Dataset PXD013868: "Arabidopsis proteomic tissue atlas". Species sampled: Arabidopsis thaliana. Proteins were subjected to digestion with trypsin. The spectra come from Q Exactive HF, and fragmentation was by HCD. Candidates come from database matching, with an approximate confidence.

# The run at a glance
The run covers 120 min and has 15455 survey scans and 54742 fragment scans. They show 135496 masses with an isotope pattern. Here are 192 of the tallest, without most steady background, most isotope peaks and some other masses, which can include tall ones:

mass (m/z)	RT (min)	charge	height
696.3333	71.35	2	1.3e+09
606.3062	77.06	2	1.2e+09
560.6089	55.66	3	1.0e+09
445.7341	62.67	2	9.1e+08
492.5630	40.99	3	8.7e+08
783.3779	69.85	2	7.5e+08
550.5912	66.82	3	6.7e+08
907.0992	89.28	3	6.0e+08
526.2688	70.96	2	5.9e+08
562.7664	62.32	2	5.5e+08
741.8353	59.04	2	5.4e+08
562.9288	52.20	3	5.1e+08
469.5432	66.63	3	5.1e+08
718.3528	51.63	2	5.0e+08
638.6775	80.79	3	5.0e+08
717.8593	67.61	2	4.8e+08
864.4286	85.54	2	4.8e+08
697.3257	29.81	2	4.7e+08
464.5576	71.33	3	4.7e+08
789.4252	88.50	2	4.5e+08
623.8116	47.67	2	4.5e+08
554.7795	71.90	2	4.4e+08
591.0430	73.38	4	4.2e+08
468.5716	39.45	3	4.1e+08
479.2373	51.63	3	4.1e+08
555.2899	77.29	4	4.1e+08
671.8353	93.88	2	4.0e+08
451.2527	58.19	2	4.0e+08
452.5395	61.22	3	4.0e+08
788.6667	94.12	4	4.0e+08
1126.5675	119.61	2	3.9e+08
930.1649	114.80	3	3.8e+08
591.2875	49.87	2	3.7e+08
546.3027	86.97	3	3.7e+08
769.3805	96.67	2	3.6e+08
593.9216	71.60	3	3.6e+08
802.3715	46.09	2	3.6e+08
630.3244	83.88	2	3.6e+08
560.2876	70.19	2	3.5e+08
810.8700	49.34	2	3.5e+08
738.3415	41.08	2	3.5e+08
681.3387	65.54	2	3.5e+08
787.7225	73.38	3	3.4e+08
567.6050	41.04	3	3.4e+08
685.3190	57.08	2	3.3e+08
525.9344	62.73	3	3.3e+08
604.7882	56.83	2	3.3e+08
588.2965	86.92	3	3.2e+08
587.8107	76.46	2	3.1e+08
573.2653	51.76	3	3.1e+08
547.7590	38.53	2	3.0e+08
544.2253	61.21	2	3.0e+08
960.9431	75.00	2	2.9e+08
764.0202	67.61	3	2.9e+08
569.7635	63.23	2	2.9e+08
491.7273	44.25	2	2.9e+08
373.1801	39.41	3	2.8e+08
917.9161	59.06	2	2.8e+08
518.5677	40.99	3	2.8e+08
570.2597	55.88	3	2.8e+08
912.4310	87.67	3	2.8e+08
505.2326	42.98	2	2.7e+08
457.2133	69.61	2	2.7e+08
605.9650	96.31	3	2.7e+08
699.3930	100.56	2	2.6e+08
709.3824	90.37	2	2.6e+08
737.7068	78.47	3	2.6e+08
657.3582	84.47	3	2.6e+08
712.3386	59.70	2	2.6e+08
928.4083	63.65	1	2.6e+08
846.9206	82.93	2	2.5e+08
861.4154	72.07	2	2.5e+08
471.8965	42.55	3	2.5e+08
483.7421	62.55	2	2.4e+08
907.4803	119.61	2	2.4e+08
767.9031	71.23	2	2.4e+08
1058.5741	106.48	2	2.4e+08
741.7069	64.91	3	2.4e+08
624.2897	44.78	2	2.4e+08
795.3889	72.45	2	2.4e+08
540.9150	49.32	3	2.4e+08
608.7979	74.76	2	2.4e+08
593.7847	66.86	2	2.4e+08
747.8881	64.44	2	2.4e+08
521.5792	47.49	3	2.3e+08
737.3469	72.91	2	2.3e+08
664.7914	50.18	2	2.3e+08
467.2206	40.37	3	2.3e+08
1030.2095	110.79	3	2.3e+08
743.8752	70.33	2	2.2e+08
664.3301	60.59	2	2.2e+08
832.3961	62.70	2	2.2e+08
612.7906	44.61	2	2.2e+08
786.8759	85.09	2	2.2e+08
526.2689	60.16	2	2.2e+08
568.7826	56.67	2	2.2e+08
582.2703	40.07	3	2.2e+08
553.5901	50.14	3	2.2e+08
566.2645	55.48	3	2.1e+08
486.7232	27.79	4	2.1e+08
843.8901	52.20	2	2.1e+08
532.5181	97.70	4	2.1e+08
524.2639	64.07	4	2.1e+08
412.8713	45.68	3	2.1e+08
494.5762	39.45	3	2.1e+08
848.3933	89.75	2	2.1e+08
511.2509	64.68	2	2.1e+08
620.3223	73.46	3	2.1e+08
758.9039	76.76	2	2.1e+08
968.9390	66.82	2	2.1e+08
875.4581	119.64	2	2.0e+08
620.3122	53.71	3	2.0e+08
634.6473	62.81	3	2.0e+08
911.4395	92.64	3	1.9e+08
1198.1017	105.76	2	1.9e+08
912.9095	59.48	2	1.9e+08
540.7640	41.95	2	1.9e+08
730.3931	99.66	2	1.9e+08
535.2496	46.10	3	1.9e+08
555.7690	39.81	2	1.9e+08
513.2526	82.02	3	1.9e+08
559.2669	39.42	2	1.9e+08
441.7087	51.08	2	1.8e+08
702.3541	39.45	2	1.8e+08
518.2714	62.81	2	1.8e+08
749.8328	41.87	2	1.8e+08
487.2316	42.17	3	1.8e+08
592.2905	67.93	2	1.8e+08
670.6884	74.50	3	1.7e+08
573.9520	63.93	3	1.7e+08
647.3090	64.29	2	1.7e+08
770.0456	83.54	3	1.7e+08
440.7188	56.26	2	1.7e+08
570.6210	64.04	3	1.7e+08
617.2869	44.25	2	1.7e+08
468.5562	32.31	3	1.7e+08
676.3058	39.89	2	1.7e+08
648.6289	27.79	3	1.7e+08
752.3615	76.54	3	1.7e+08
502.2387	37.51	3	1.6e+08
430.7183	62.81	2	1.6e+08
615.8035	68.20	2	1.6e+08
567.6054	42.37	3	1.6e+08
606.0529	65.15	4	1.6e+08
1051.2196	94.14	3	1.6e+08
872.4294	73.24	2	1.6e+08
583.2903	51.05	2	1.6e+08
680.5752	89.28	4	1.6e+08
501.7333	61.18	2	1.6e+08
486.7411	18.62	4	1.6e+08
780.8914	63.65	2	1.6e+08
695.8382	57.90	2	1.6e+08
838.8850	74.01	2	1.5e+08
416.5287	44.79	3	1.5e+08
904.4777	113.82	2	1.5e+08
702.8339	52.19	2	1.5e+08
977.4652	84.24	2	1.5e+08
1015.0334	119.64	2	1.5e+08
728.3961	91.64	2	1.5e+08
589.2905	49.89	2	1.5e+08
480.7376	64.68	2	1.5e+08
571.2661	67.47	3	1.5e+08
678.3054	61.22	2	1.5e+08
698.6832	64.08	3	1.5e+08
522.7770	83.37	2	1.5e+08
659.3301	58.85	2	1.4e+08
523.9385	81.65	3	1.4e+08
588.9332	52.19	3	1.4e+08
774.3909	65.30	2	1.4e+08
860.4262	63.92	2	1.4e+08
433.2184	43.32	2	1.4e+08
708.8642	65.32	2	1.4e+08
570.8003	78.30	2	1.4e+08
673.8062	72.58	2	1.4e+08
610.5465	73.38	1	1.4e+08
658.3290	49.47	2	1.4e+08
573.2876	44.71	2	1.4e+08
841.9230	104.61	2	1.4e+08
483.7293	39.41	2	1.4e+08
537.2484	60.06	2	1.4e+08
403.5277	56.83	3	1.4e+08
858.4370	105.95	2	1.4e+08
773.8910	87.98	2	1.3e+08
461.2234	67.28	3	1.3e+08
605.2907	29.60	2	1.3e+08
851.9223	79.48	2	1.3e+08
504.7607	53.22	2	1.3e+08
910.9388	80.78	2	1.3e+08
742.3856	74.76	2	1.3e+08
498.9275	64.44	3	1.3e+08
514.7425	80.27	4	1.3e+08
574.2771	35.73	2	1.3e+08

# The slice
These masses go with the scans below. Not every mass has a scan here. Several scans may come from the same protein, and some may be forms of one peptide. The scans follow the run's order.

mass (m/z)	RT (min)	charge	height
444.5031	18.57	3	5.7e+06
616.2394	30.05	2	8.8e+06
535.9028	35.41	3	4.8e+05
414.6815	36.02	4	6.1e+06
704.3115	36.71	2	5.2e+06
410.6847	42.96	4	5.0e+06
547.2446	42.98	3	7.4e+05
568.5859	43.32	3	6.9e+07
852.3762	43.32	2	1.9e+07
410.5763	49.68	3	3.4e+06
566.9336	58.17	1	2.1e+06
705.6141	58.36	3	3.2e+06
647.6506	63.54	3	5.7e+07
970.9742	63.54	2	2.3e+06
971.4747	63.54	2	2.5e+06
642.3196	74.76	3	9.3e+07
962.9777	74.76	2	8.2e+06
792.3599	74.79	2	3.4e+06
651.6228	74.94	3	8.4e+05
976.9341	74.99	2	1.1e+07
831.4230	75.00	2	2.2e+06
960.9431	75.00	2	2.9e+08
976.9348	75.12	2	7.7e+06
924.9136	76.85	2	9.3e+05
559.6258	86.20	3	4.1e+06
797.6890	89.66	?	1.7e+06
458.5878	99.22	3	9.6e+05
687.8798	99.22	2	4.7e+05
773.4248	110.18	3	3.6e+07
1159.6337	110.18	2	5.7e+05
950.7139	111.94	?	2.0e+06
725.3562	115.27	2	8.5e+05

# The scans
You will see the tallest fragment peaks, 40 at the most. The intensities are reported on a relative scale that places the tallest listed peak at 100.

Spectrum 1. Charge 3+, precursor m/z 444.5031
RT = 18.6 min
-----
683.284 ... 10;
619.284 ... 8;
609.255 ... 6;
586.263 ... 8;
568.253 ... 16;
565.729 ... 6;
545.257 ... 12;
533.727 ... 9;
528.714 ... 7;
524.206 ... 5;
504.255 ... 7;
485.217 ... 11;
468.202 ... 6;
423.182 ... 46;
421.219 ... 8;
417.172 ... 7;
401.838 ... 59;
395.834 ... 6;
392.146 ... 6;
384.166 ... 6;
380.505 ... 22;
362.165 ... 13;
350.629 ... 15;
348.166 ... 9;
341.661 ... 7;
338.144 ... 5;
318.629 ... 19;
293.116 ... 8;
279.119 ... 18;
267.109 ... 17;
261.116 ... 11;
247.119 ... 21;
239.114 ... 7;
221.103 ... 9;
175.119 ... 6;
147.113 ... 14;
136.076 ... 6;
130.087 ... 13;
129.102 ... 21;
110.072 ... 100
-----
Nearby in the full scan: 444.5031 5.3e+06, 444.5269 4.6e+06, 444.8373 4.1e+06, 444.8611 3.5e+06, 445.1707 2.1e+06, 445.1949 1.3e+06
Annotated peaks: y1 +R at 175.119, y7^2 at 524.206, b4^2 at 293.116, b5^2 +D at 350.629, b2-64 at 221.103, b3-64 at 384.166, immonium H at 110.072, immonium Y at 136.076
Putative peptide: HM(+15.99)YHDMYM(+31.99)R, 45% or HM(+15.99)YHDM(+31.99)YMR, 15%
Localization is not certain.

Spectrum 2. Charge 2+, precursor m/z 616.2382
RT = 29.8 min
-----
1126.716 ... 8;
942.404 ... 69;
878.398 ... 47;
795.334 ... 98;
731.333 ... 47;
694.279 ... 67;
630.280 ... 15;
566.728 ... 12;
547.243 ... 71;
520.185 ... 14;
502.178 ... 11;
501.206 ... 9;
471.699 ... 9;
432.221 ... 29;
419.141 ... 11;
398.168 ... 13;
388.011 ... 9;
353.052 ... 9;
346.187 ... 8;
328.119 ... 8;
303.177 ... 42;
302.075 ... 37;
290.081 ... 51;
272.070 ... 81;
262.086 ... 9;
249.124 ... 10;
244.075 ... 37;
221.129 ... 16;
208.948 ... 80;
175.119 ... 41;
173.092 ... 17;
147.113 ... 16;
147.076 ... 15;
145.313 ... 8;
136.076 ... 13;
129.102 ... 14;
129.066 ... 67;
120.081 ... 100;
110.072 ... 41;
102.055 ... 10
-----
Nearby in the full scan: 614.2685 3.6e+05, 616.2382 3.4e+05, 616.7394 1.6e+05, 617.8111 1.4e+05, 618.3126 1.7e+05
Annotated peaks: y1 +R at 175.119, y2 +Q at 303.177, y3 +E at 432.221, y4 +D at 547.243, y5 +M(+15.99) at 694.279, y6 +T at 795.334, y6^2 at 398.168, y7 +F at 942.404, y7^2 at 471.699, b2 +EC(+57.02) at 290.081, y5-64 at 630.280, y6-64 at 731.333, y7-64 at 878.398, b2-18 at 272.070, b3-18 at 419.141, b4-18 at 520.185, a1 at 102.055, a2 at 262.086, int. FT-28 at 221.129, int. FT at 249.124, immonium F at 120.081
Putative peptide: EC(+57.02)FTM(+15.99)DEQR, 99%

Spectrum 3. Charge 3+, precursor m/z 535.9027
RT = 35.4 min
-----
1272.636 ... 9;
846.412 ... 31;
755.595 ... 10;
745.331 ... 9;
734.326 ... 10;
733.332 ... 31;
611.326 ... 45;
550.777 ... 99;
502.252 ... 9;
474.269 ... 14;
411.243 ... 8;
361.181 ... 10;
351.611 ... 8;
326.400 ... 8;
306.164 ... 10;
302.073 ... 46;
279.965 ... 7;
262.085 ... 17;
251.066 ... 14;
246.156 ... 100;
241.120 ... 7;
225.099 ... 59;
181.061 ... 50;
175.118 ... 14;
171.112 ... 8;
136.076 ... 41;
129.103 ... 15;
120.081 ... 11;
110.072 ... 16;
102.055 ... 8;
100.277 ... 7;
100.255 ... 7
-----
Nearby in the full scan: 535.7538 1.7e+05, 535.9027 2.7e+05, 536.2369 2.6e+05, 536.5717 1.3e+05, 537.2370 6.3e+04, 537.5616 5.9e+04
Annotated peaks: y1 +R at 175.118, y2 +A at 246.156, y3 +D at 361.181, y4 +I at 474.269, y5 +H at 611.326, y5^2 at 306.164, y8^2 +TYQ at 502.252, y9^2 +P at 550.777, b2 +NM(+15.99) at 262.085, immonium E at 102.055, immonium H at 110.072, immonium Y at 136.076
Putative peptide: NM(+15.99)EDPTYQHIDAR, 99%

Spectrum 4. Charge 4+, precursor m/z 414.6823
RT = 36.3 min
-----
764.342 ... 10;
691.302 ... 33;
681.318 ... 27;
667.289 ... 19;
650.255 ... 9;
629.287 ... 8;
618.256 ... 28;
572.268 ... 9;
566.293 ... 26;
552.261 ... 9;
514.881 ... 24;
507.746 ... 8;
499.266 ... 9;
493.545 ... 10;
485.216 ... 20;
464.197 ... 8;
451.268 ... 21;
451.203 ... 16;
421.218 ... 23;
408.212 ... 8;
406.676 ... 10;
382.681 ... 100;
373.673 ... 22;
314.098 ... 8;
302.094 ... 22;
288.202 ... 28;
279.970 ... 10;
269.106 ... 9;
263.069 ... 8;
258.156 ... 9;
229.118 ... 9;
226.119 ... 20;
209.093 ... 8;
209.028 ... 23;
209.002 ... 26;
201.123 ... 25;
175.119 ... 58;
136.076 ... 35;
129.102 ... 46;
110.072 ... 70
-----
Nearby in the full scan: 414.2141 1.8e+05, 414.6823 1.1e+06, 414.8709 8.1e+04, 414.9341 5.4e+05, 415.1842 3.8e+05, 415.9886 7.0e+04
Annotated peaks: y1 +R at 175.119, y3 +YM(+15.99) at 485.216, y9^2 at 650.255, y11^3 +DK at 514.881, b2 +ID at 229.118, y2-64 at 258.156, y3-64 at 421.218, y4-64 at 552.261, y5-64 at 667.289, y9-64^2 at 618.256, a2 at 201.123, immonium H at 110.072, immonium Y at 136.076
Putative peptide: IDKHMYHDMYM(+15.99)R, 80% or IDKHMYHDM(+15.99)YMR, 5%
Localization is not certain.

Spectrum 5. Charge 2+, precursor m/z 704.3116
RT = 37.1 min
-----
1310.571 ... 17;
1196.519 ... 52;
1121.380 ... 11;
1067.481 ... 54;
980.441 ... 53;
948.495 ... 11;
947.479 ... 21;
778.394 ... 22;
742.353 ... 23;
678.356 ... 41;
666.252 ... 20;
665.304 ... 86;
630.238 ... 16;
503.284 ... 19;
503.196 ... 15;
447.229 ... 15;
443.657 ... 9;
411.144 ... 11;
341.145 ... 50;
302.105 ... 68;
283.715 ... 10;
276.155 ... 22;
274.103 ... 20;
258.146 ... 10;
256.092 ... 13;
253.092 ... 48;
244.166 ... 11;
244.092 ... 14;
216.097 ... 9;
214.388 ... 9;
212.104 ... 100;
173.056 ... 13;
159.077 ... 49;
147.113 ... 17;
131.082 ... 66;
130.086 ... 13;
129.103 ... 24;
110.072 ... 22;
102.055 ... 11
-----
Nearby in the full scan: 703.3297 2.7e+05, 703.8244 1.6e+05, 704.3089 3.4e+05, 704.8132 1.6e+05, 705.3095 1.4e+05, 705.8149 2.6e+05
Annotated peaks: y4 at 447.229, y6 +SM at 665.304, y7 +I at 778.394, y9 +SD at 980.441, y10 +S at 1067.481, y11 +E at 1196.519, y12 +N at 1310.571, b2 +PN at 212.104, b3 +E at 341.145, b6 +SSD at 630.238, b4-17 at 411.144, int. NE-28 at 216.097, int. NE at 244.092, immonium E at 102.055
Putative peptide: PNESSDISMANSR, 99%

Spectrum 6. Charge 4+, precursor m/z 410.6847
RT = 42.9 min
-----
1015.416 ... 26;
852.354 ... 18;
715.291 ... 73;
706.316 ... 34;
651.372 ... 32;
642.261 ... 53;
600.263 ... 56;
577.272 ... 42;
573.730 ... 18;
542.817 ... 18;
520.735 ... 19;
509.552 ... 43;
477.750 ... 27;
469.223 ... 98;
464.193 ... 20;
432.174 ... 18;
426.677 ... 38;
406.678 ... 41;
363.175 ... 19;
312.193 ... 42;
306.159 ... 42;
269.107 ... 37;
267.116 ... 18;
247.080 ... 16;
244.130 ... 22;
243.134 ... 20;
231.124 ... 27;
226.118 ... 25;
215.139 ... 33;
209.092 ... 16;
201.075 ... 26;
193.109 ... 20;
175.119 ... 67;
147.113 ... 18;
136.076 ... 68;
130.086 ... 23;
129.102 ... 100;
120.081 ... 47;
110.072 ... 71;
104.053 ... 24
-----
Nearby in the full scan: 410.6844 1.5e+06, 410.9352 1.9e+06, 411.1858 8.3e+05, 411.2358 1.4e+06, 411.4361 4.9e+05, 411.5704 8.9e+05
Annotated peaks: y1 +R at 175.119, y2 +M at 306.159, y3 +Y at 469.223, y4 +M at 600.263, y5 +D at 715.291, y6 +H at 852.354, y6^2 at 426.677, y7 +Y at 1015.416, y8^2 +M at 573.730, y9^2 +H at 642.261, y10^2 +K at 706.316, y11^3 +D at 509.552, b8^2 at 520.735, int. DK at 244.130, int. HM at 269.107, int. HMY at 432.174, immonium M at 104.053, immonium H at 110.072, immonium Y at 136.076
Putative peptide: IDKHMYHDMYMR, 99%

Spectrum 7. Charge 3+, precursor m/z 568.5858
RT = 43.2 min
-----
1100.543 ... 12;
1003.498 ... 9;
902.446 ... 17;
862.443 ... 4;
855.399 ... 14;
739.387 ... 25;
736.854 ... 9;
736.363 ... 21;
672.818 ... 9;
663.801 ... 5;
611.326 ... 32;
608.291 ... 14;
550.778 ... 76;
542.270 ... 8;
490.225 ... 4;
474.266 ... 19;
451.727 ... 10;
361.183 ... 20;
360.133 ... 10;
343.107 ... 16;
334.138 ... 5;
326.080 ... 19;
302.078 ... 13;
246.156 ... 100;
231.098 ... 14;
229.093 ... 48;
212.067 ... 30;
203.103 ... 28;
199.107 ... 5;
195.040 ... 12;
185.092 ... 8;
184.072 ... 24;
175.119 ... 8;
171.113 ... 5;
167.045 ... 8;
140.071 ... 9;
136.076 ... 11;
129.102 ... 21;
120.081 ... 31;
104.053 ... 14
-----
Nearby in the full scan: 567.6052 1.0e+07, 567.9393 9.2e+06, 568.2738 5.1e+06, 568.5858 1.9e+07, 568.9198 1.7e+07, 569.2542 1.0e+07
Compared with scan 3, this peptide measures about 98.05 Da heavier. Shared peaks include scan 3's y1, y2, y3, y4, y5 and y9^2. Moved by the same mass: scan 3's b2 to 360.133 (b3 here).
Annotated peaks: y1 +R at 175.119, y2 +A at 246.156, y3 +D at 361.183, y4 +I at 474.266, y5 +H at 611.326, y6 +Q at 739.387, y7 +Y at 902.446, y7^2 at 451.727, y8 +T at 1003.498, y9 +P at 1100.543, y9^2 at 550.778, y10^2 +D at 608.291, y11^2 +E at 672.818, b2 +NN at 229.093, b3 +M at 360.133, y9-17^2 at 542.270, y11-18^2 at 663.801, b2-17 at 212.067, b3-17 at 343.107, int. PT-28 at 171.113, int. PT at 199.107, immonium M at 104.053, immonium Y at 136.076
Putative peptide: NNMEDPTYQHIDAR, 99%

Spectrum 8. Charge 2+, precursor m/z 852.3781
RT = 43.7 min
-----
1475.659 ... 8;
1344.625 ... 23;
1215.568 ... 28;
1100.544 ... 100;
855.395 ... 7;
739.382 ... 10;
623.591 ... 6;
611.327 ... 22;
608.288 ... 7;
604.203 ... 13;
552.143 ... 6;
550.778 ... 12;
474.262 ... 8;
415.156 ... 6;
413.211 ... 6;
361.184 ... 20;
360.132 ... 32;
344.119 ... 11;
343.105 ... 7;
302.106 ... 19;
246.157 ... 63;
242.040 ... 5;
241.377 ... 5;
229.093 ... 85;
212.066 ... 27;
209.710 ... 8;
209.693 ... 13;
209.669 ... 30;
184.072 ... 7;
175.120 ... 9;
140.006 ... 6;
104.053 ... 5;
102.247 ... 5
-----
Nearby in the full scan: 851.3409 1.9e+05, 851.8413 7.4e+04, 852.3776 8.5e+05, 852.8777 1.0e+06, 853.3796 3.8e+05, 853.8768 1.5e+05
Same neutral mass as scan 7, at another charge and at about the same time. Recurring here: scan 7's y2, y3, y4, y5, y6, y9, y9^2 and y10^2.
Annotated peaks: y1 +R at 175.120, y2 +A at 246.157, y3 +D at 361.184, y4 +I at 474.262, y5 +H at 611.327, y6 +Q at 739.382, y9 +PTY at 1100.544, y9^2 at 550.778, y10 +D at 1215.568, y10^2 at 608.288, y11 +E at 1344.625, y12 +M at 1475.659, b2 +NN at 229.093, b3 +M at 360.132, b5 +ED at 604.203, b2-17 at 212.066, b3-17 at 343.105, immonium M at 104.053
Putative peptide: NNMEDPTYQHIDAR, 99%

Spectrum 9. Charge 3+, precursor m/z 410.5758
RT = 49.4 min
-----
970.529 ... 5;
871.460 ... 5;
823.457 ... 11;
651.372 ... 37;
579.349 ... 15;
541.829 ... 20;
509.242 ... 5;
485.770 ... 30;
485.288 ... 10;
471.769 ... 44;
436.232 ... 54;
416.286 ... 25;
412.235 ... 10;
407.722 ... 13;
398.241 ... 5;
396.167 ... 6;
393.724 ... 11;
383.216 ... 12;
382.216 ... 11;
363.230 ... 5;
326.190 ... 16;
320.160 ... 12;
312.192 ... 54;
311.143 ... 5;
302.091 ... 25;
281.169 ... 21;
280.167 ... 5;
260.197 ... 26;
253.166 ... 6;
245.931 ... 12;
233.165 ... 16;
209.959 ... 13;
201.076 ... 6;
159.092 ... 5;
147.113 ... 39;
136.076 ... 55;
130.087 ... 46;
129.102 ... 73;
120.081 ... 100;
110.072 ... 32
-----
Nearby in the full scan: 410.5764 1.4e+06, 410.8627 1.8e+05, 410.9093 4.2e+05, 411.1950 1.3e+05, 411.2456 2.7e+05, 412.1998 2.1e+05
Annotated peaks: y1 +K at 147.113, y2 +L at 260.197, y4 +GV at 416.286, y5 +Y at 579.349, y8^2 +RPH at 485.288, y9^2 +L at 541.829, b5 at 651.372, b5^2 at 326.190, b6^2 +Y at 407.722, b7 +G at 871.460, b7^2 at 436.232, b8 +V at 970.529, b8^2 at 485.770, y1-18 at 129.102, y1-17 at 130.087, a2 at 233.165, int. YGV at 320.160, immonium H at 110.072, immonium F at 120.081, immonium Y at 136.076
Putative peptide: FLRPHYGVLK, 99%

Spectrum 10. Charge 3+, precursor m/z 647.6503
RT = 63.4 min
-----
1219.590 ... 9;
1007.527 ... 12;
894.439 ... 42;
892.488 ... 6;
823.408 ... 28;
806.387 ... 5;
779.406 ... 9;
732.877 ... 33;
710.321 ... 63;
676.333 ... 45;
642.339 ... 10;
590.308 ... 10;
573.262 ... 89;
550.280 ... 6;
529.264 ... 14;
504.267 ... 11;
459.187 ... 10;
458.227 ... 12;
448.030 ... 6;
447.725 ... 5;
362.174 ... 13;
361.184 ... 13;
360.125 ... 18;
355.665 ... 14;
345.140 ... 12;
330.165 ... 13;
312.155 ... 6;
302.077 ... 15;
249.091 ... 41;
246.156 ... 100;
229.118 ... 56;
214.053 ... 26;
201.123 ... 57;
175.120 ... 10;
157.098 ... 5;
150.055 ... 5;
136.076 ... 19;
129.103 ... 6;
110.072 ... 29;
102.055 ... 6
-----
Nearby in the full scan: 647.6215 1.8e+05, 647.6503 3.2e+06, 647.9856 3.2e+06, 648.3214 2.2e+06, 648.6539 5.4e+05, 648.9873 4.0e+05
Annotated peaks: y1 +R at 175.120, y2 +A at 246.156, y3 +D at 361.184, y5 +PD at 573.262, y6 +H at 710.321, y6^2 at 355.665, y7 +I at 823.408, y8 +A at 894.439, y8^2 at 447.725, y9 +I at 1007.527, y9^2 at 504.267, y11^2 +TA at 590.308, y13^2 +GD at 676.333, y14^2 +L at 732.877, y15^2 +M(+15.99) at 806.387, b2 +VE at 229.118, b3 +T at 330.165, b3-18 at 312.155, b4-18 at 459.187, a2 at 201.123, int. TM(+15.99) at 249.091, int. GDTA at 345.140, int. TM(+15.99)L at 362.174, immonium E at 102.055, immonium H at 110.072
Putative peptide: VETM(+15.99)LGDTAIAIHPDDAR, 99%

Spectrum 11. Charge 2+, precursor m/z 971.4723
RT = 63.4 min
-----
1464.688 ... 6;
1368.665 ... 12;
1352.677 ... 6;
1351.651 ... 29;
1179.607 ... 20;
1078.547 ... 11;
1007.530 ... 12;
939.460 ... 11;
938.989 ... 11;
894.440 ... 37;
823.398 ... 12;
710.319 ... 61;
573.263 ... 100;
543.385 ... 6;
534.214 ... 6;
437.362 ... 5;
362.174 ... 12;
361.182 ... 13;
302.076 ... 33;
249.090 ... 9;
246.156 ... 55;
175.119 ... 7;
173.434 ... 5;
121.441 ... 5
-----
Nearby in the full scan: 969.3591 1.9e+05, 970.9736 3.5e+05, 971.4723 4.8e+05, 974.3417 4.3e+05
Annotated peaks: y1 +R at 175.119, y2 +A at 246.156, y3 +D at 361.182, y5 +PD at 573.263, y6 +H at 710.319, y7 +I at 823.398, y8 +A at 894.440, y9 +I at 1007.530, y10 +A at 1078.547, y11 +T at 1179.607, y13 +GD at 1351.651, b13 at 1368.665, int. TM(+15.99) at 249.090, int. TM(+15.99)L at 362.174
Putative peptide: VETM(+15.99)LGDTAIAIHPDDAR with an M+1 precursor, 99%

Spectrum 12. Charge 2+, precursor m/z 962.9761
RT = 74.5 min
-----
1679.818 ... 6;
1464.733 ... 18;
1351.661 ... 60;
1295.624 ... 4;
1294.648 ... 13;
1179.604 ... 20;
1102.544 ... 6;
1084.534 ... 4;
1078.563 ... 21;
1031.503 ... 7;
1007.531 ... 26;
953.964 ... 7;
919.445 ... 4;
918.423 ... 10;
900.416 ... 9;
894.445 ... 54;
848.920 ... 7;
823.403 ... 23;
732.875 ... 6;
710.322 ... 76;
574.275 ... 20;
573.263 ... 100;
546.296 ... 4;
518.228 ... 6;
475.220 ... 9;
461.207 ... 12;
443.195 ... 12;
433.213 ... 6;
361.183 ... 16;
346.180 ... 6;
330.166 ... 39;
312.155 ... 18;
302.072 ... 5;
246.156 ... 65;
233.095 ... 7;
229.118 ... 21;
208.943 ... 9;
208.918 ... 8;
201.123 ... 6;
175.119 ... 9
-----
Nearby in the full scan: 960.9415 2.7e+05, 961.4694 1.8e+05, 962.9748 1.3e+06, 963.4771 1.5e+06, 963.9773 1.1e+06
Compared with scan 10, this peptide measures about 15.99 Da lighter. Shared peaks include scan 10's y2, y3, y5, y6, y7, y8, y9 and y14^2.
Annotated peaks: y1 +R at 175.119, y2 +A at 246.156, y3 +D at 361.183, y5 +PD at 573.263, y6 +H at 710.322, y7 +I at 823.403, y8 +A at 894.445, y9 +I at 1007.531, y10 +A at 1078.563, y11 +T at 1179.604, y12 +D at 1294.648, y13 +G at 1351.661, y14 +L at 1464.733, y14^2 at 732.875, y16^2 +TM at 848.920, b2 +VE at 229.118, b3 +T at 330.166, b4 +M at 461.207, b9 at 918.423, b10 +I at 1031.503, b11 +A at 1102.544, b3-18 at 312.155, b4-18 at 443.195, b9-18 at 900.416, b11-18 at 1084.534, a2 at 201.123, a4 at 433.213, precursor-18^2 at 953.964, int. TM at 233.095, int. TML at 346.180, int. ETML at 475.220
Putative peptide: VETMLGDTAIAIHPDDAR, 99%

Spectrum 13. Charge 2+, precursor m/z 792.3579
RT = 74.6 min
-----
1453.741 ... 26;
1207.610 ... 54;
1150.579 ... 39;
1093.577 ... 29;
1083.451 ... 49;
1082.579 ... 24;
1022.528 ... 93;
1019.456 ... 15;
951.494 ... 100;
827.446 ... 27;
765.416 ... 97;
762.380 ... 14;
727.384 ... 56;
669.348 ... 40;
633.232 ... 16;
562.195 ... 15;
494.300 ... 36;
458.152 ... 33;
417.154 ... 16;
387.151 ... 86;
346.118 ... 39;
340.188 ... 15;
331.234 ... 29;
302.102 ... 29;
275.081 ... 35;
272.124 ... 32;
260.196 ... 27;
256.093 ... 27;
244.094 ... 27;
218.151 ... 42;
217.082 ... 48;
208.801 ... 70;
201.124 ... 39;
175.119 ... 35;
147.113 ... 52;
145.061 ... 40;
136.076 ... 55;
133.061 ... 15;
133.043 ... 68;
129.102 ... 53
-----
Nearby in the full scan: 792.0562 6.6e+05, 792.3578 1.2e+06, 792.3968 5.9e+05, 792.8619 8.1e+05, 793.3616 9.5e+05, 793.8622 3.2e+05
Annotated peaks: y1 +K at 147.113, y2 +A at 218.151, y3 +L at 331.234, y4 +Y at 494.300, y7 +GDV at 765.416, y8 +W at 951.494, y9 +A at 1022.528, y10 +A at 1093.577, y11 +G at 1150.579, y12 +G at 1207.610, b2 +TD at 217.082, b6 at 562.195, b7 +A at 633.232, y1-18 at 129.102, y2-17 at 201.124, int. GDV at 272.124, int. C(+57.02)GG at 275.081, int. C(+57.02)GGA at 346.118, immonium C(cam) at 133.043, immonium Y at 136.076
Putative peptide: TDC(+57.02)GGAAWGDVYLAK, 99%

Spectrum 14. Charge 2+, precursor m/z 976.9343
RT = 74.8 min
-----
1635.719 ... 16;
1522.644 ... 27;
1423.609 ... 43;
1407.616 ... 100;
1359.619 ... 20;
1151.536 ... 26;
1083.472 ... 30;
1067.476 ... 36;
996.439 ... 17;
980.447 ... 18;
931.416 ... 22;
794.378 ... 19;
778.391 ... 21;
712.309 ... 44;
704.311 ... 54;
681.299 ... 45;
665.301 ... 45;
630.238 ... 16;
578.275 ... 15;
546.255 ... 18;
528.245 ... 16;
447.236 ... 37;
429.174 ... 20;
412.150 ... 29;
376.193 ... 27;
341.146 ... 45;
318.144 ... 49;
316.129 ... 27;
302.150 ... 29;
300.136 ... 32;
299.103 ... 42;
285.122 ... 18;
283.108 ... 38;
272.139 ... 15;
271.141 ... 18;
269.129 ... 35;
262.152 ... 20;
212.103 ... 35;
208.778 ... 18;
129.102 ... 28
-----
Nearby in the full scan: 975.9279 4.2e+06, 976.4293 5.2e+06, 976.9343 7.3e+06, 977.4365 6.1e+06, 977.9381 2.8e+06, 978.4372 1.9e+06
Against scan 5, the neutral mass is about 545.25 Da heavier. The peaks in common include that scan's y4, y6, y7, y9 and y10.
Annotated peaks: y2 +SR at 262.152, y3 +N at 376.193, y4 +A at 447.236, y5 +M at 578.275, y6 +S at 665.301, y7 +I at 778.391, y9 +SD at 980.447, y10 +S at 1067.476, y13 +PNE at 1407.616, y13^2 at 704.311, y14 +D at 1522.644, y15 +L at 1635.719, b2 +VW(+31.99) at 318.144, b4 +LD at 546.255, b2-18 at 300.136, b4-18 at 528.245, int. PN at 212.103, int. PNE at 341.146, int. PNESSD at 630.238
Putative peptide: VW(+31.99)LDPNESSDISMANSR, 90%

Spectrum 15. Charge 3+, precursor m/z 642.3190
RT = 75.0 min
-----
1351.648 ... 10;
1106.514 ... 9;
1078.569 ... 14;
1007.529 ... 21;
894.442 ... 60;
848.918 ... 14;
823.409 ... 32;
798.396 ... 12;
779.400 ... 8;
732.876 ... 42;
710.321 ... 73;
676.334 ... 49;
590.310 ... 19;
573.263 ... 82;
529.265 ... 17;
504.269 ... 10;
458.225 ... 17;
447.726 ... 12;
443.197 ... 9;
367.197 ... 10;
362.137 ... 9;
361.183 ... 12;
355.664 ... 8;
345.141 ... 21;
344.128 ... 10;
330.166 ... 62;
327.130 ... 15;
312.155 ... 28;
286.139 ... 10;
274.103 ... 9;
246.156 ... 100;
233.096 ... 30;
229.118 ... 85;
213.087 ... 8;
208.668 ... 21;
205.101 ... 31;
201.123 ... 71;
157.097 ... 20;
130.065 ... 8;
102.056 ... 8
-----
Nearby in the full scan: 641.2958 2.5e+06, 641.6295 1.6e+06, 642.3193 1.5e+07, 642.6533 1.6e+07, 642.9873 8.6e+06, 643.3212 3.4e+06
The same neutral mass as scan 12, at another charge and at about the same time. Shared peaks include scan 12's y6, y7, y8, y9, y10, y13, y14^2 and y16^2.
Annotated peaks: y2 +AR at 246.156, y3 +D at 361.183, y5 +PD at 573.263, y6 +H at 710.321, y6^2 at 355.664, y7 +I at 823.409, y8 +A at 894.442, y8^2 at 447.726, y9 +I at 1007.529, y9^2 at 504.269, y10 +A at 1078.569, y11^2 +T at 590.310, y13 +GD at 1351.648, y13^2 at 676.334, y14^2 +L at 732.876, y15^2 +M at 798.396, y16^2 +T at 848.918, b2 +VE at 229.118, b3 +T at 330.166, b3-18 at 312.155, b4-18 at 443.197, a2 at 201.123, int. TM-28 at 205.101, int. PD at 213.087, int. TM at 233.096, int. GDT at 274.103, int. LGD at 286.139, int. ETM-18 at 344.128, int. GDTA at 345.141, int. ETM at 362.137, immonium E at 102.056
Putative peptide: VETMLGDTAIAIHPDDAR, 99%

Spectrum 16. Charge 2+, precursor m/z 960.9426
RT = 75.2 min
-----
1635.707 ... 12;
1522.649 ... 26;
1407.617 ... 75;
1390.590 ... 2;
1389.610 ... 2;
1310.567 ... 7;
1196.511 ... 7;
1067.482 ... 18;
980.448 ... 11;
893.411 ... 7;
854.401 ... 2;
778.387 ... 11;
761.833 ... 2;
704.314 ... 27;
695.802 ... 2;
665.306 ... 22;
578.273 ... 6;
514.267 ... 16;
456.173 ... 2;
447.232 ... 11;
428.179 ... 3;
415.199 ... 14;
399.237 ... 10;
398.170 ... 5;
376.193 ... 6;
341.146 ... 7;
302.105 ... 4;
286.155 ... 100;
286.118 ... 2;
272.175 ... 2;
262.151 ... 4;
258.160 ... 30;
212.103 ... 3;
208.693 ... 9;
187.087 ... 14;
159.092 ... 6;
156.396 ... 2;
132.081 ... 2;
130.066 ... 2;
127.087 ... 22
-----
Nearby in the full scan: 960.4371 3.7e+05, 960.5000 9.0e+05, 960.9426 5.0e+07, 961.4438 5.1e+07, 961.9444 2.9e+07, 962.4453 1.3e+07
Against scan 14, the neutral mass is about 31.98 Da lighter. Shared peaks include that scan's y5, y6, y7, y9, y10, y13, y13^2 and y14. Moved by the same mass: that scan's b2 to 286.155, b4 to 514.267.
Annotated peaks: y2 +SR at 262.151, y3 +N at 376.193, y4 +A at 447.232, y5 +M at 578.273, y6 +S at 665.306, y7 +I at 778.387, y8 +D at 893.411, y9 +S at 980.448, y10 +S at 1067.482, y11 +E at 1196.511, y12 +N at 1310.567, y13 +P at 1407.617, y13^2 at 704.314, y14 +D at 1522.649, y14^2 at 761.833, b2 +VW at 286.155, b3 +L at 399.237, b4 +D at 514.267, b7 +PNE at 854.401, y13-18 at 1389.610, y13-17 at 1390.590, y13-17^2 at 695.802, a2 at 258.160, int. PN at 212.103, int. PNE at 341.146, int. WLD at 415.199, int. PNES at 428.179, int. DPNE at 456.173, immonium W at 159.092
Putative peptide: VWLDPNESSDISMANSR, 99%

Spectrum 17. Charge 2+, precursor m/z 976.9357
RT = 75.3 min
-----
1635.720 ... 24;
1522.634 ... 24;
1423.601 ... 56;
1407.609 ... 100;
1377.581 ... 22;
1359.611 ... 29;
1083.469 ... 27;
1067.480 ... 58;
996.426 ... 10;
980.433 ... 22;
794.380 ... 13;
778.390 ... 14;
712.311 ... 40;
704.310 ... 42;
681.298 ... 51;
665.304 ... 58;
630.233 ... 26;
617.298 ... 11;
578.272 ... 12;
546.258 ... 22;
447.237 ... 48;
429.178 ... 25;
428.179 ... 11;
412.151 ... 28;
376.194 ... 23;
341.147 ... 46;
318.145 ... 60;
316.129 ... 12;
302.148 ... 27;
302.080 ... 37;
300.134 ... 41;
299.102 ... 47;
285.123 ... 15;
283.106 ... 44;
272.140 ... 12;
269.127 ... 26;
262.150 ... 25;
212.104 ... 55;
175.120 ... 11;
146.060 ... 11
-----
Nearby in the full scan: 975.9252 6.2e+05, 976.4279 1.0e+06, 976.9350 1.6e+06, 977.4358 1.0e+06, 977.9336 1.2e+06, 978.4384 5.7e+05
Annotated peaks: y1 +R at 175.120, y2 +S at 262.150, y3 +N at 376.194, y4 +A at 447.237, y6 +SM(+15.99) at 681.298, y7 +I at 794.380, y9 +SD at 996.426, y10 +S at 1083.469, y13 +PNE at 1423.601, y13^2 at 712.311, b2 +VW(+15.99) at 302.148, b12 at 1359.611, y6-64 at 617.298, int. PNE at 341.147, int. PNES at 428.179, int. PNESSD at 630.233
Putative peptide: VW(+15.99)LDPNESSDISM(+15.99)ANSR, 40% or VW(+15.99)LDP(+15.99)NESSDISMANSR, 30%
Localization is not certain.

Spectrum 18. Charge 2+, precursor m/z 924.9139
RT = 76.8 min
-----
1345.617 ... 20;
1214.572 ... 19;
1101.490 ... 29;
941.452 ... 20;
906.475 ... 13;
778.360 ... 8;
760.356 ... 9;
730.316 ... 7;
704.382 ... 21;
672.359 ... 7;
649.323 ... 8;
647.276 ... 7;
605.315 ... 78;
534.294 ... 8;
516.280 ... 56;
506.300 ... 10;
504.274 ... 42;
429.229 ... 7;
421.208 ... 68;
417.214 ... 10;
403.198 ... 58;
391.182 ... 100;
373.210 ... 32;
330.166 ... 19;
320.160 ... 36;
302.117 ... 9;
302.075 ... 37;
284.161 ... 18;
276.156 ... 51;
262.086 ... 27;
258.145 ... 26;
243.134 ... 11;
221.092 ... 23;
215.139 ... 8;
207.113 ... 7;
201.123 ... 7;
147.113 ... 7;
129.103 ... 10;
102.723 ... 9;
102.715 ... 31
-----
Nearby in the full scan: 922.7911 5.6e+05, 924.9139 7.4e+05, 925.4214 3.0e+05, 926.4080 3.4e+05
Annotated peaks: y1 +K at 147.113, y2 +E at 276.156, y3 +P at 373.210, y6 +GEL at 672.359, y9 +GPD at 941.452, y10 +C(+57.02) at 1101.490, y11 +L at 1214.572, y12 +M at 1345.617, b2 +TC(+57.02) at 262.086, y1-18 at 129.103, y2-18 at 258.145
Putative peptide: TC(+57.02)LEMLC(+57.02)GPDGELPEK, 99%

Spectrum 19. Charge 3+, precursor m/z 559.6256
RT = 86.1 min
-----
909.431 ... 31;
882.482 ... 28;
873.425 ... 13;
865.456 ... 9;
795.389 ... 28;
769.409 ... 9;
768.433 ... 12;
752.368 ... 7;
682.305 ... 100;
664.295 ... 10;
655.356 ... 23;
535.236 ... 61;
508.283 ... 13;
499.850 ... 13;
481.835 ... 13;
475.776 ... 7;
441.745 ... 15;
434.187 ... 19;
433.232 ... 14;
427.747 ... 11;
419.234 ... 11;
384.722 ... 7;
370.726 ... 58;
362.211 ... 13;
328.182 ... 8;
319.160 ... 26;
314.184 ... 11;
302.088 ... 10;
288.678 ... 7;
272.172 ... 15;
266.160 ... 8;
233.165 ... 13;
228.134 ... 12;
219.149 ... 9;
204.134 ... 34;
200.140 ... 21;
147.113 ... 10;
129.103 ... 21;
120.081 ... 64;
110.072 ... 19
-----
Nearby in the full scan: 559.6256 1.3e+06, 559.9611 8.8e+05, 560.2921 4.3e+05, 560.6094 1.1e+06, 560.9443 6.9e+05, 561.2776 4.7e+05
Annotated peaks: y1 +K at 147.113, y2 +G at 204.134, y3 +D at 319.160, y4 +D at 434.187, y5 +T at 535.236, y6 +F at 682.305, y7 +I at 795.389, y8 +N at 909.431, b2 +HK at 266.160, b4 +LE at 508.283, b5 +F at 655.356, b5^2 at 328.182, b6 +I at 768.433, b6^2 at 384.722, b7 +N at 882.482, b7^2 at 441.745, y1-18 at 129.103, y6-18 at 664.295, b7-17 at 865.456, b7-17^2 at 433.232, int. IN-28 at 200.140, int. IN at 228.134, immonium H at 110.072, immonium F at 120.081
Putative peptide: HKLEFINIFTDDGK, 99%

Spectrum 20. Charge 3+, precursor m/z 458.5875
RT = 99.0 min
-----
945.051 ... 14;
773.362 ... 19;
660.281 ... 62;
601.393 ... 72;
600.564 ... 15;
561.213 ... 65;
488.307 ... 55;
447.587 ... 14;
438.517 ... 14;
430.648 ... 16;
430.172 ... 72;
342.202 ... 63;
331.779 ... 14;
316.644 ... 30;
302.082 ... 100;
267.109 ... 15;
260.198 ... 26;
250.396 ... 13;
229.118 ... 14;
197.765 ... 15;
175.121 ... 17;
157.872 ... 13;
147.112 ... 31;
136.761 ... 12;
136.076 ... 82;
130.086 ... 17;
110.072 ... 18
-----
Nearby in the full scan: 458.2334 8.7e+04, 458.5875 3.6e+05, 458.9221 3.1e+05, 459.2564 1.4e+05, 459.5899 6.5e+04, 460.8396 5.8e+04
Annotated peaks: y1 +K at 147.112, y2 +I at 260.198, y4 +DL at 488.307, y5 +L at 601.393, b3 +YEH at 430.172, b4 +M at 561.213, b5 +V at 660.281, b6 +L at 773.362, y1-17 at 130.086, int. LD at 229.118, int. EH at 267.109, int. LLD at 342.202, immonium H at 110.072, immonium Y at 136.076
Putative peptide: YEHMVLLDLIK, 99%

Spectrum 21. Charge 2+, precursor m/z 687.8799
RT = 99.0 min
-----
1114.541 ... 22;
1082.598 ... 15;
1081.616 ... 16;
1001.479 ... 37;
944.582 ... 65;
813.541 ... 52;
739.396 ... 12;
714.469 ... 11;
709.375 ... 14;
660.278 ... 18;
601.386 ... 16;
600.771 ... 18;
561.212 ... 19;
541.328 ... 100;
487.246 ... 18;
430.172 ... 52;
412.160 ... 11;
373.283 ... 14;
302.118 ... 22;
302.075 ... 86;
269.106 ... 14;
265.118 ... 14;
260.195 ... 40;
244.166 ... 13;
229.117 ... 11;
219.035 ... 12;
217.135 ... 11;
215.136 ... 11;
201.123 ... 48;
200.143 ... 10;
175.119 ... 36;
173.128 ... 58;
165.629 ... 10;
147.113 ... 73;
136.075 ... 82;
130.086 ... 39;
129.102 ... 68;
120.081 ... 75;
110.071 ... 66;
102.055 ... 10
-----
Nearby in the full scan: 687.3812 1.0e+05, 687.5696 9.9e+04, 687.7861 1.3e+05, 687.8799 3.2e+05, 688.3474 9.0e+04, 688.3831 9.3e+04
Annotated peaks: y1 +K at 147.113, y2 +I at 260.195, y3 +L at 373.283, y5 +LD at 601.386, y6 +L at 714.469, y7 +V at 813.541, y8 +M at 944.582, y9^2 +H at 541.328, b3 +YEH at 430.172, b4 +M at 561.212, b5 +V at 660.278, b8 +LLD at 1001.479, b9 +L at 1114.541, y1-18 at 129.102, y1-17 at 130.086, b3-18 at 412.160, a2 at 265.118, int. LD-28 at 201.123, int. LD at 229.117, int. HM at 269.106, immonium E at 102.055, immonium H at 110.071, immonium Y at 136.075
Putative peptide: YEHMVLLDLIK with an M+1 precursor, 99%

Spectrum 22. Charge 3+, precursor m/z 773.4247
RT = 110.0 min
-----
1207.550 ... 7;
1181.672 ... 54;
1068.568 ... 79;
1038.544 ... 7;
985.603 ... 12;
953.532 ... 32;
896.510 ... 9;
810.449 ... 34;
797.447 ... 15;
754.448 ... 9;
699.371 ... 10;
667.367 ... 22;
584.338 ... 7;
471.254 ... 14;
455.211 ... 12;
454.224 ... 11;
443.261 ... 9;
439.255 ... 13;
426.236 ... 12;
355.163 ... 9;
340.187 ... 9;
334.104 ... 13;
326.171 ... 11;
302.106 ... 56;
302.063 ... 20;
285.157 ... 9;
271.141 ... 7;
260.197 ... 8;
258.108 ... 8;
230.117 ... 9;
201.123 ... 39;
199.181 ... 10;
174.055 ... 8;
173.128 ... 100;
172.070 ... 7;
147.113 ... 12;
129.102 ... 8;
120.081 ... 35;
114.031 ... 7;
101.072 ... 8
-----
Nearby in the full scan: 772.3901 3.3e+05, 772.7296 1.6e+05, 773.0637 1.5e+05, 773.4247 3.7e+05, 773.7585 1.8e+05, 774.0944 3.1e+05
Annotated peaks: y1 +K at 147.113, y7 at 797.447, y8 +V at 896.510, y9 +G at 953.532, y10 +N(+0.98) at 1068.568, y15^2 at 810.449, b2 +SL at 201.123, b5 +GNV at 471.254, b6 +I at 584.338, b7 +D at 699.371, b10 +PLE at 1038.544, y1-18 at 129.102, y6-17^2 at 340.187, b4-17 at 355.163, b5-17 at 454.224, a2 at 173.128, a5 at 443.261, int. GN at 172.070, int. GNV at 271.141, int. LGN at 285.157, int. IDP at 326.171, int. IDPL at 439.255, int. DPLE at 455.211, int. PLEVIN(+0.98) at 667.367
Putative peptide: SLGNVIDPLEVIN(+0.98)GVTLEGLHK, 98%

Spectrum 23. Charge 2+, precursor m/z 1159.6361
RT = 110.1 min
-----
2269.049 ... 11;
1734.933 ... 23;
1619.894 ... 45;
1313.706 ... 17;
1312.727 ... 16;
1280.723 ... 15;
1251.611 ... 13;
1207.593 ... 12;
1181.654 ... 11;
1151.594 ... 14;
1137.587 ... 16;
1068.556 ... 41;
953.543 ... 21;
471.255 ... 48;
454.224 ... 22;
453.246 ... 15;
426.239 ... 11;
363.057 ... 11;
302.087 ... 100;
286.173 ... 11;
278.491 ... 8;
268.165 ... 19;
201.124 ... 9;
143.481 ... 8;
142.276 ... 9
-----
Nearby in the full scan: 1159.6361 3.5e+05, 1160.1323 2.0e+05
The same neutral mass as scan 22, at another charge and at about the same time. Recurring here: that scan's b2, b5 and y9.
Annotated peaks: y9 at 953.543, y11 +IN(+0.98) at 1181.654, y12 +V at 1280.723, y15 +PLE at 1619.894, y16 +D at 1734.933, b2 +SL at 201.124, b5 +GNV at 471.255, b5-18 at 453.246
Putative peptide: SLGNVIDPLEVIN(+0.98)GVTLEGLHK, 90%

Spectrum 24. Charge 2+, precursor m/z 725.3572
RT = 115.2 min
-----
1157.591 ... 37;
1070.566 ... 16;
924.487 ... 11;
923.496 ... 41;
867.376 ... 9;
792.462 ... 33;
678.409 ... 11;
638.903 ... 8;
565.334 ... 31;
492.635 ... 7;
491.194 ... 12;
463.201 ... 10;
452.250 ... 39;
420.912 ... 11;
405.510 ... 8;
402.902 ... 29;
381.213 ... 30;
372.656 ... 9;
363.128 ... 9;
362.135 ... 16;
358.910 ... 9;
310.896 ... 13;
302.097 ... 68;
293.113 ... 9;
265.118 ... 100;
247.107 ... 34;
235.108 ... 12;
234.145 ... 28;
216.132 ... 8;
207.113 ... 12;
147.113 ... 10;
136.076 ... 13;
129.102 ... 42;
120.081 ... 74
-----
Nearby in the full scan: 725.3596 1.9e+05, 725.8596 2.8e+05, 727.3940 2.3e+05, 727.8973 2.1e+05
Annotated peaks: y1 +K at 147.113, y2 +S at 234.145, y3 +F at 381.213, y4 +A at 452.250, y5 +L at 565.334, y6 +L at 678.409, y7 +N at 792.462, y8 +M at 923.496, y9 +F at 1070.566, y10 +S at 1157.591, b2 +EY at 293.113, y1-18 at 129.102, y2-18 at 216.132, b3-18 at 362.135, b7-18 at 867.376, a2 at 265.118, int. SF-28 at 207.113, int. SF at 235.108, immonium F at 120.081, immonium Y at 136.076
Putative peptide: EYSFMNLLAFSK, 99%

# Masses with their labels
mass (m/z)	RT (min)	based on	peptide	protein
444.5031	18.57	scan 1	HM(+15.99)YHDMYM(+31.99)R (only a guess)	RPL19A, if the peptide is right
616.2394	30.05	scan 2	EC(+57.02)FTM(+15.99)DEQR	TWN2
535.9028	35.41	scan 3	NM(+15.99)EDPTYQHIDAR	STR1
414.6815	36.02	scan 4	IDKHMYHDMYM(+15.99)R (site uncertain)	RPL19A
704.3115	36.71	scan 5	PNESSDISMANSR	RPL19A
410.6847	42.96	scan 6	IDKHMYHDMYMR	RPL19A
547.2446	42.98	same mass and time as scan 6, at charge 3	IDKHMYHDMYMR	RPL19A
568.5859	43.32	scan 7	NNMEDPTYQHIDAR	STR1
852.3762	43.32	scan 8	NNMEDPTYQHIDAR	STR1
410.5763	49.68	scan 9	FLRPHYGVLK	RPN1B
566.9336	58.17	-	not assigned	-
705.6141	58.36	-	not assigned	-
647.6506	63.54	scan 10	VETM(+15.99)LGDTAIAIHPDDAR	TWN2
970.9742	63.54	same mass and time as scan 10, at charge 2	VETM(+15.99)LGDTAIAIHPDDAR	TWN2
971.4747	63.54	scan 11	VETM(+15.99)LGDTAIAIHPDDAR with an M+1 precursor	TWN2
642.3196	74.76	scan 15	VETMLGDTAIAIHPDDAR	TWN2
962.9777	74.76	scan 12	VETMLGDTAIAIHPDDAR	TWN2
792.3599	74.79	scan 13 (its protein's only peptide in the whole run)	TDC(+57.02)GGAAWGDVYLAK	PDLP6 (rests on one peptide)
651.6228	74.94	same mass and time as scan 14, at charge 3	VW(+31.99)LDPNESSDISMANSR	RPL19A
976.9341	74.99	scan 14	VW(+31.99)LDPNESSDISMANSR	RPL19A
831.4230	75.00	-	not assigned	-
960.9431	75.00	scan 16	VWLDPNESSDISMANSR	RPL19A
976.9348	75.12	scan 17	VW(+15.99)LDPNESSDISM(+15.99)ANSR (only a guess)	RPL19A, if the peptide is right
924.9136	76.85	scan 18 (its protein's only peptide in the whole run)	TC(+57.02)LEMLC(+57.02)GPDGELPEK	FIGL1 (rests on one peptide)
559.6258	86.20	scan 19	HKLEFINIFTDDGK	TWN2
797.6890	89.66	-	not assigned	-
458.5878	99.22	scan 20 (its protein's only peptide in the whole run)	YEHMVLLDLIK	EMB514 (rests on one peptide)
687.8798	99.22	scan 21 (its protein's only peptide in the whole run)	YEHMVLLDLIK with an M+1 precursor	EMB514 (rests on one peptide)
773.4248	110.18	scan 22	SLGNVIDPLEVIN(+0.98)GVTLEGLHK	TWN2
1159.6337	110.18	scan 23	SLGNVIDPLEVIN(+0.98)GVTLEGLHK	TWN2
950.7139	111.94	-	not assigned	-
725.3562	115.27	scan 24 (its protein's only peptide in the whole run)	EYSFMNLLAFSK	PHO1-H10 (rests on one peptide)

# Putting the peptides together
- Scans 2, 10, 11, 12, 15, 19, 22 and 23: 4 peptides of Valine--tRNA ligase, mitochondrial 1 (TWN2, P93736). These scans cover residues 276-284, 369-386, 439-452 and 699-720 of its 1108 residues.
- Scans 3, 7 and 8: 2 peptides of Thiosulfate/3-mercaptopyruvate sulfurtransferase 1, mitochondrial (STR1, O64530). These scans cover residues 256-269 of its 379 residues.
- Scans 4, 5, 6, 14 and 16: 3 peptides of Large ribosomal subunit protein eL19x (RPL19A, Q9SRX2). These scans cover residues 22-38 and 115-126 of its 214 residues. Scans 1 and 17 may belong here too.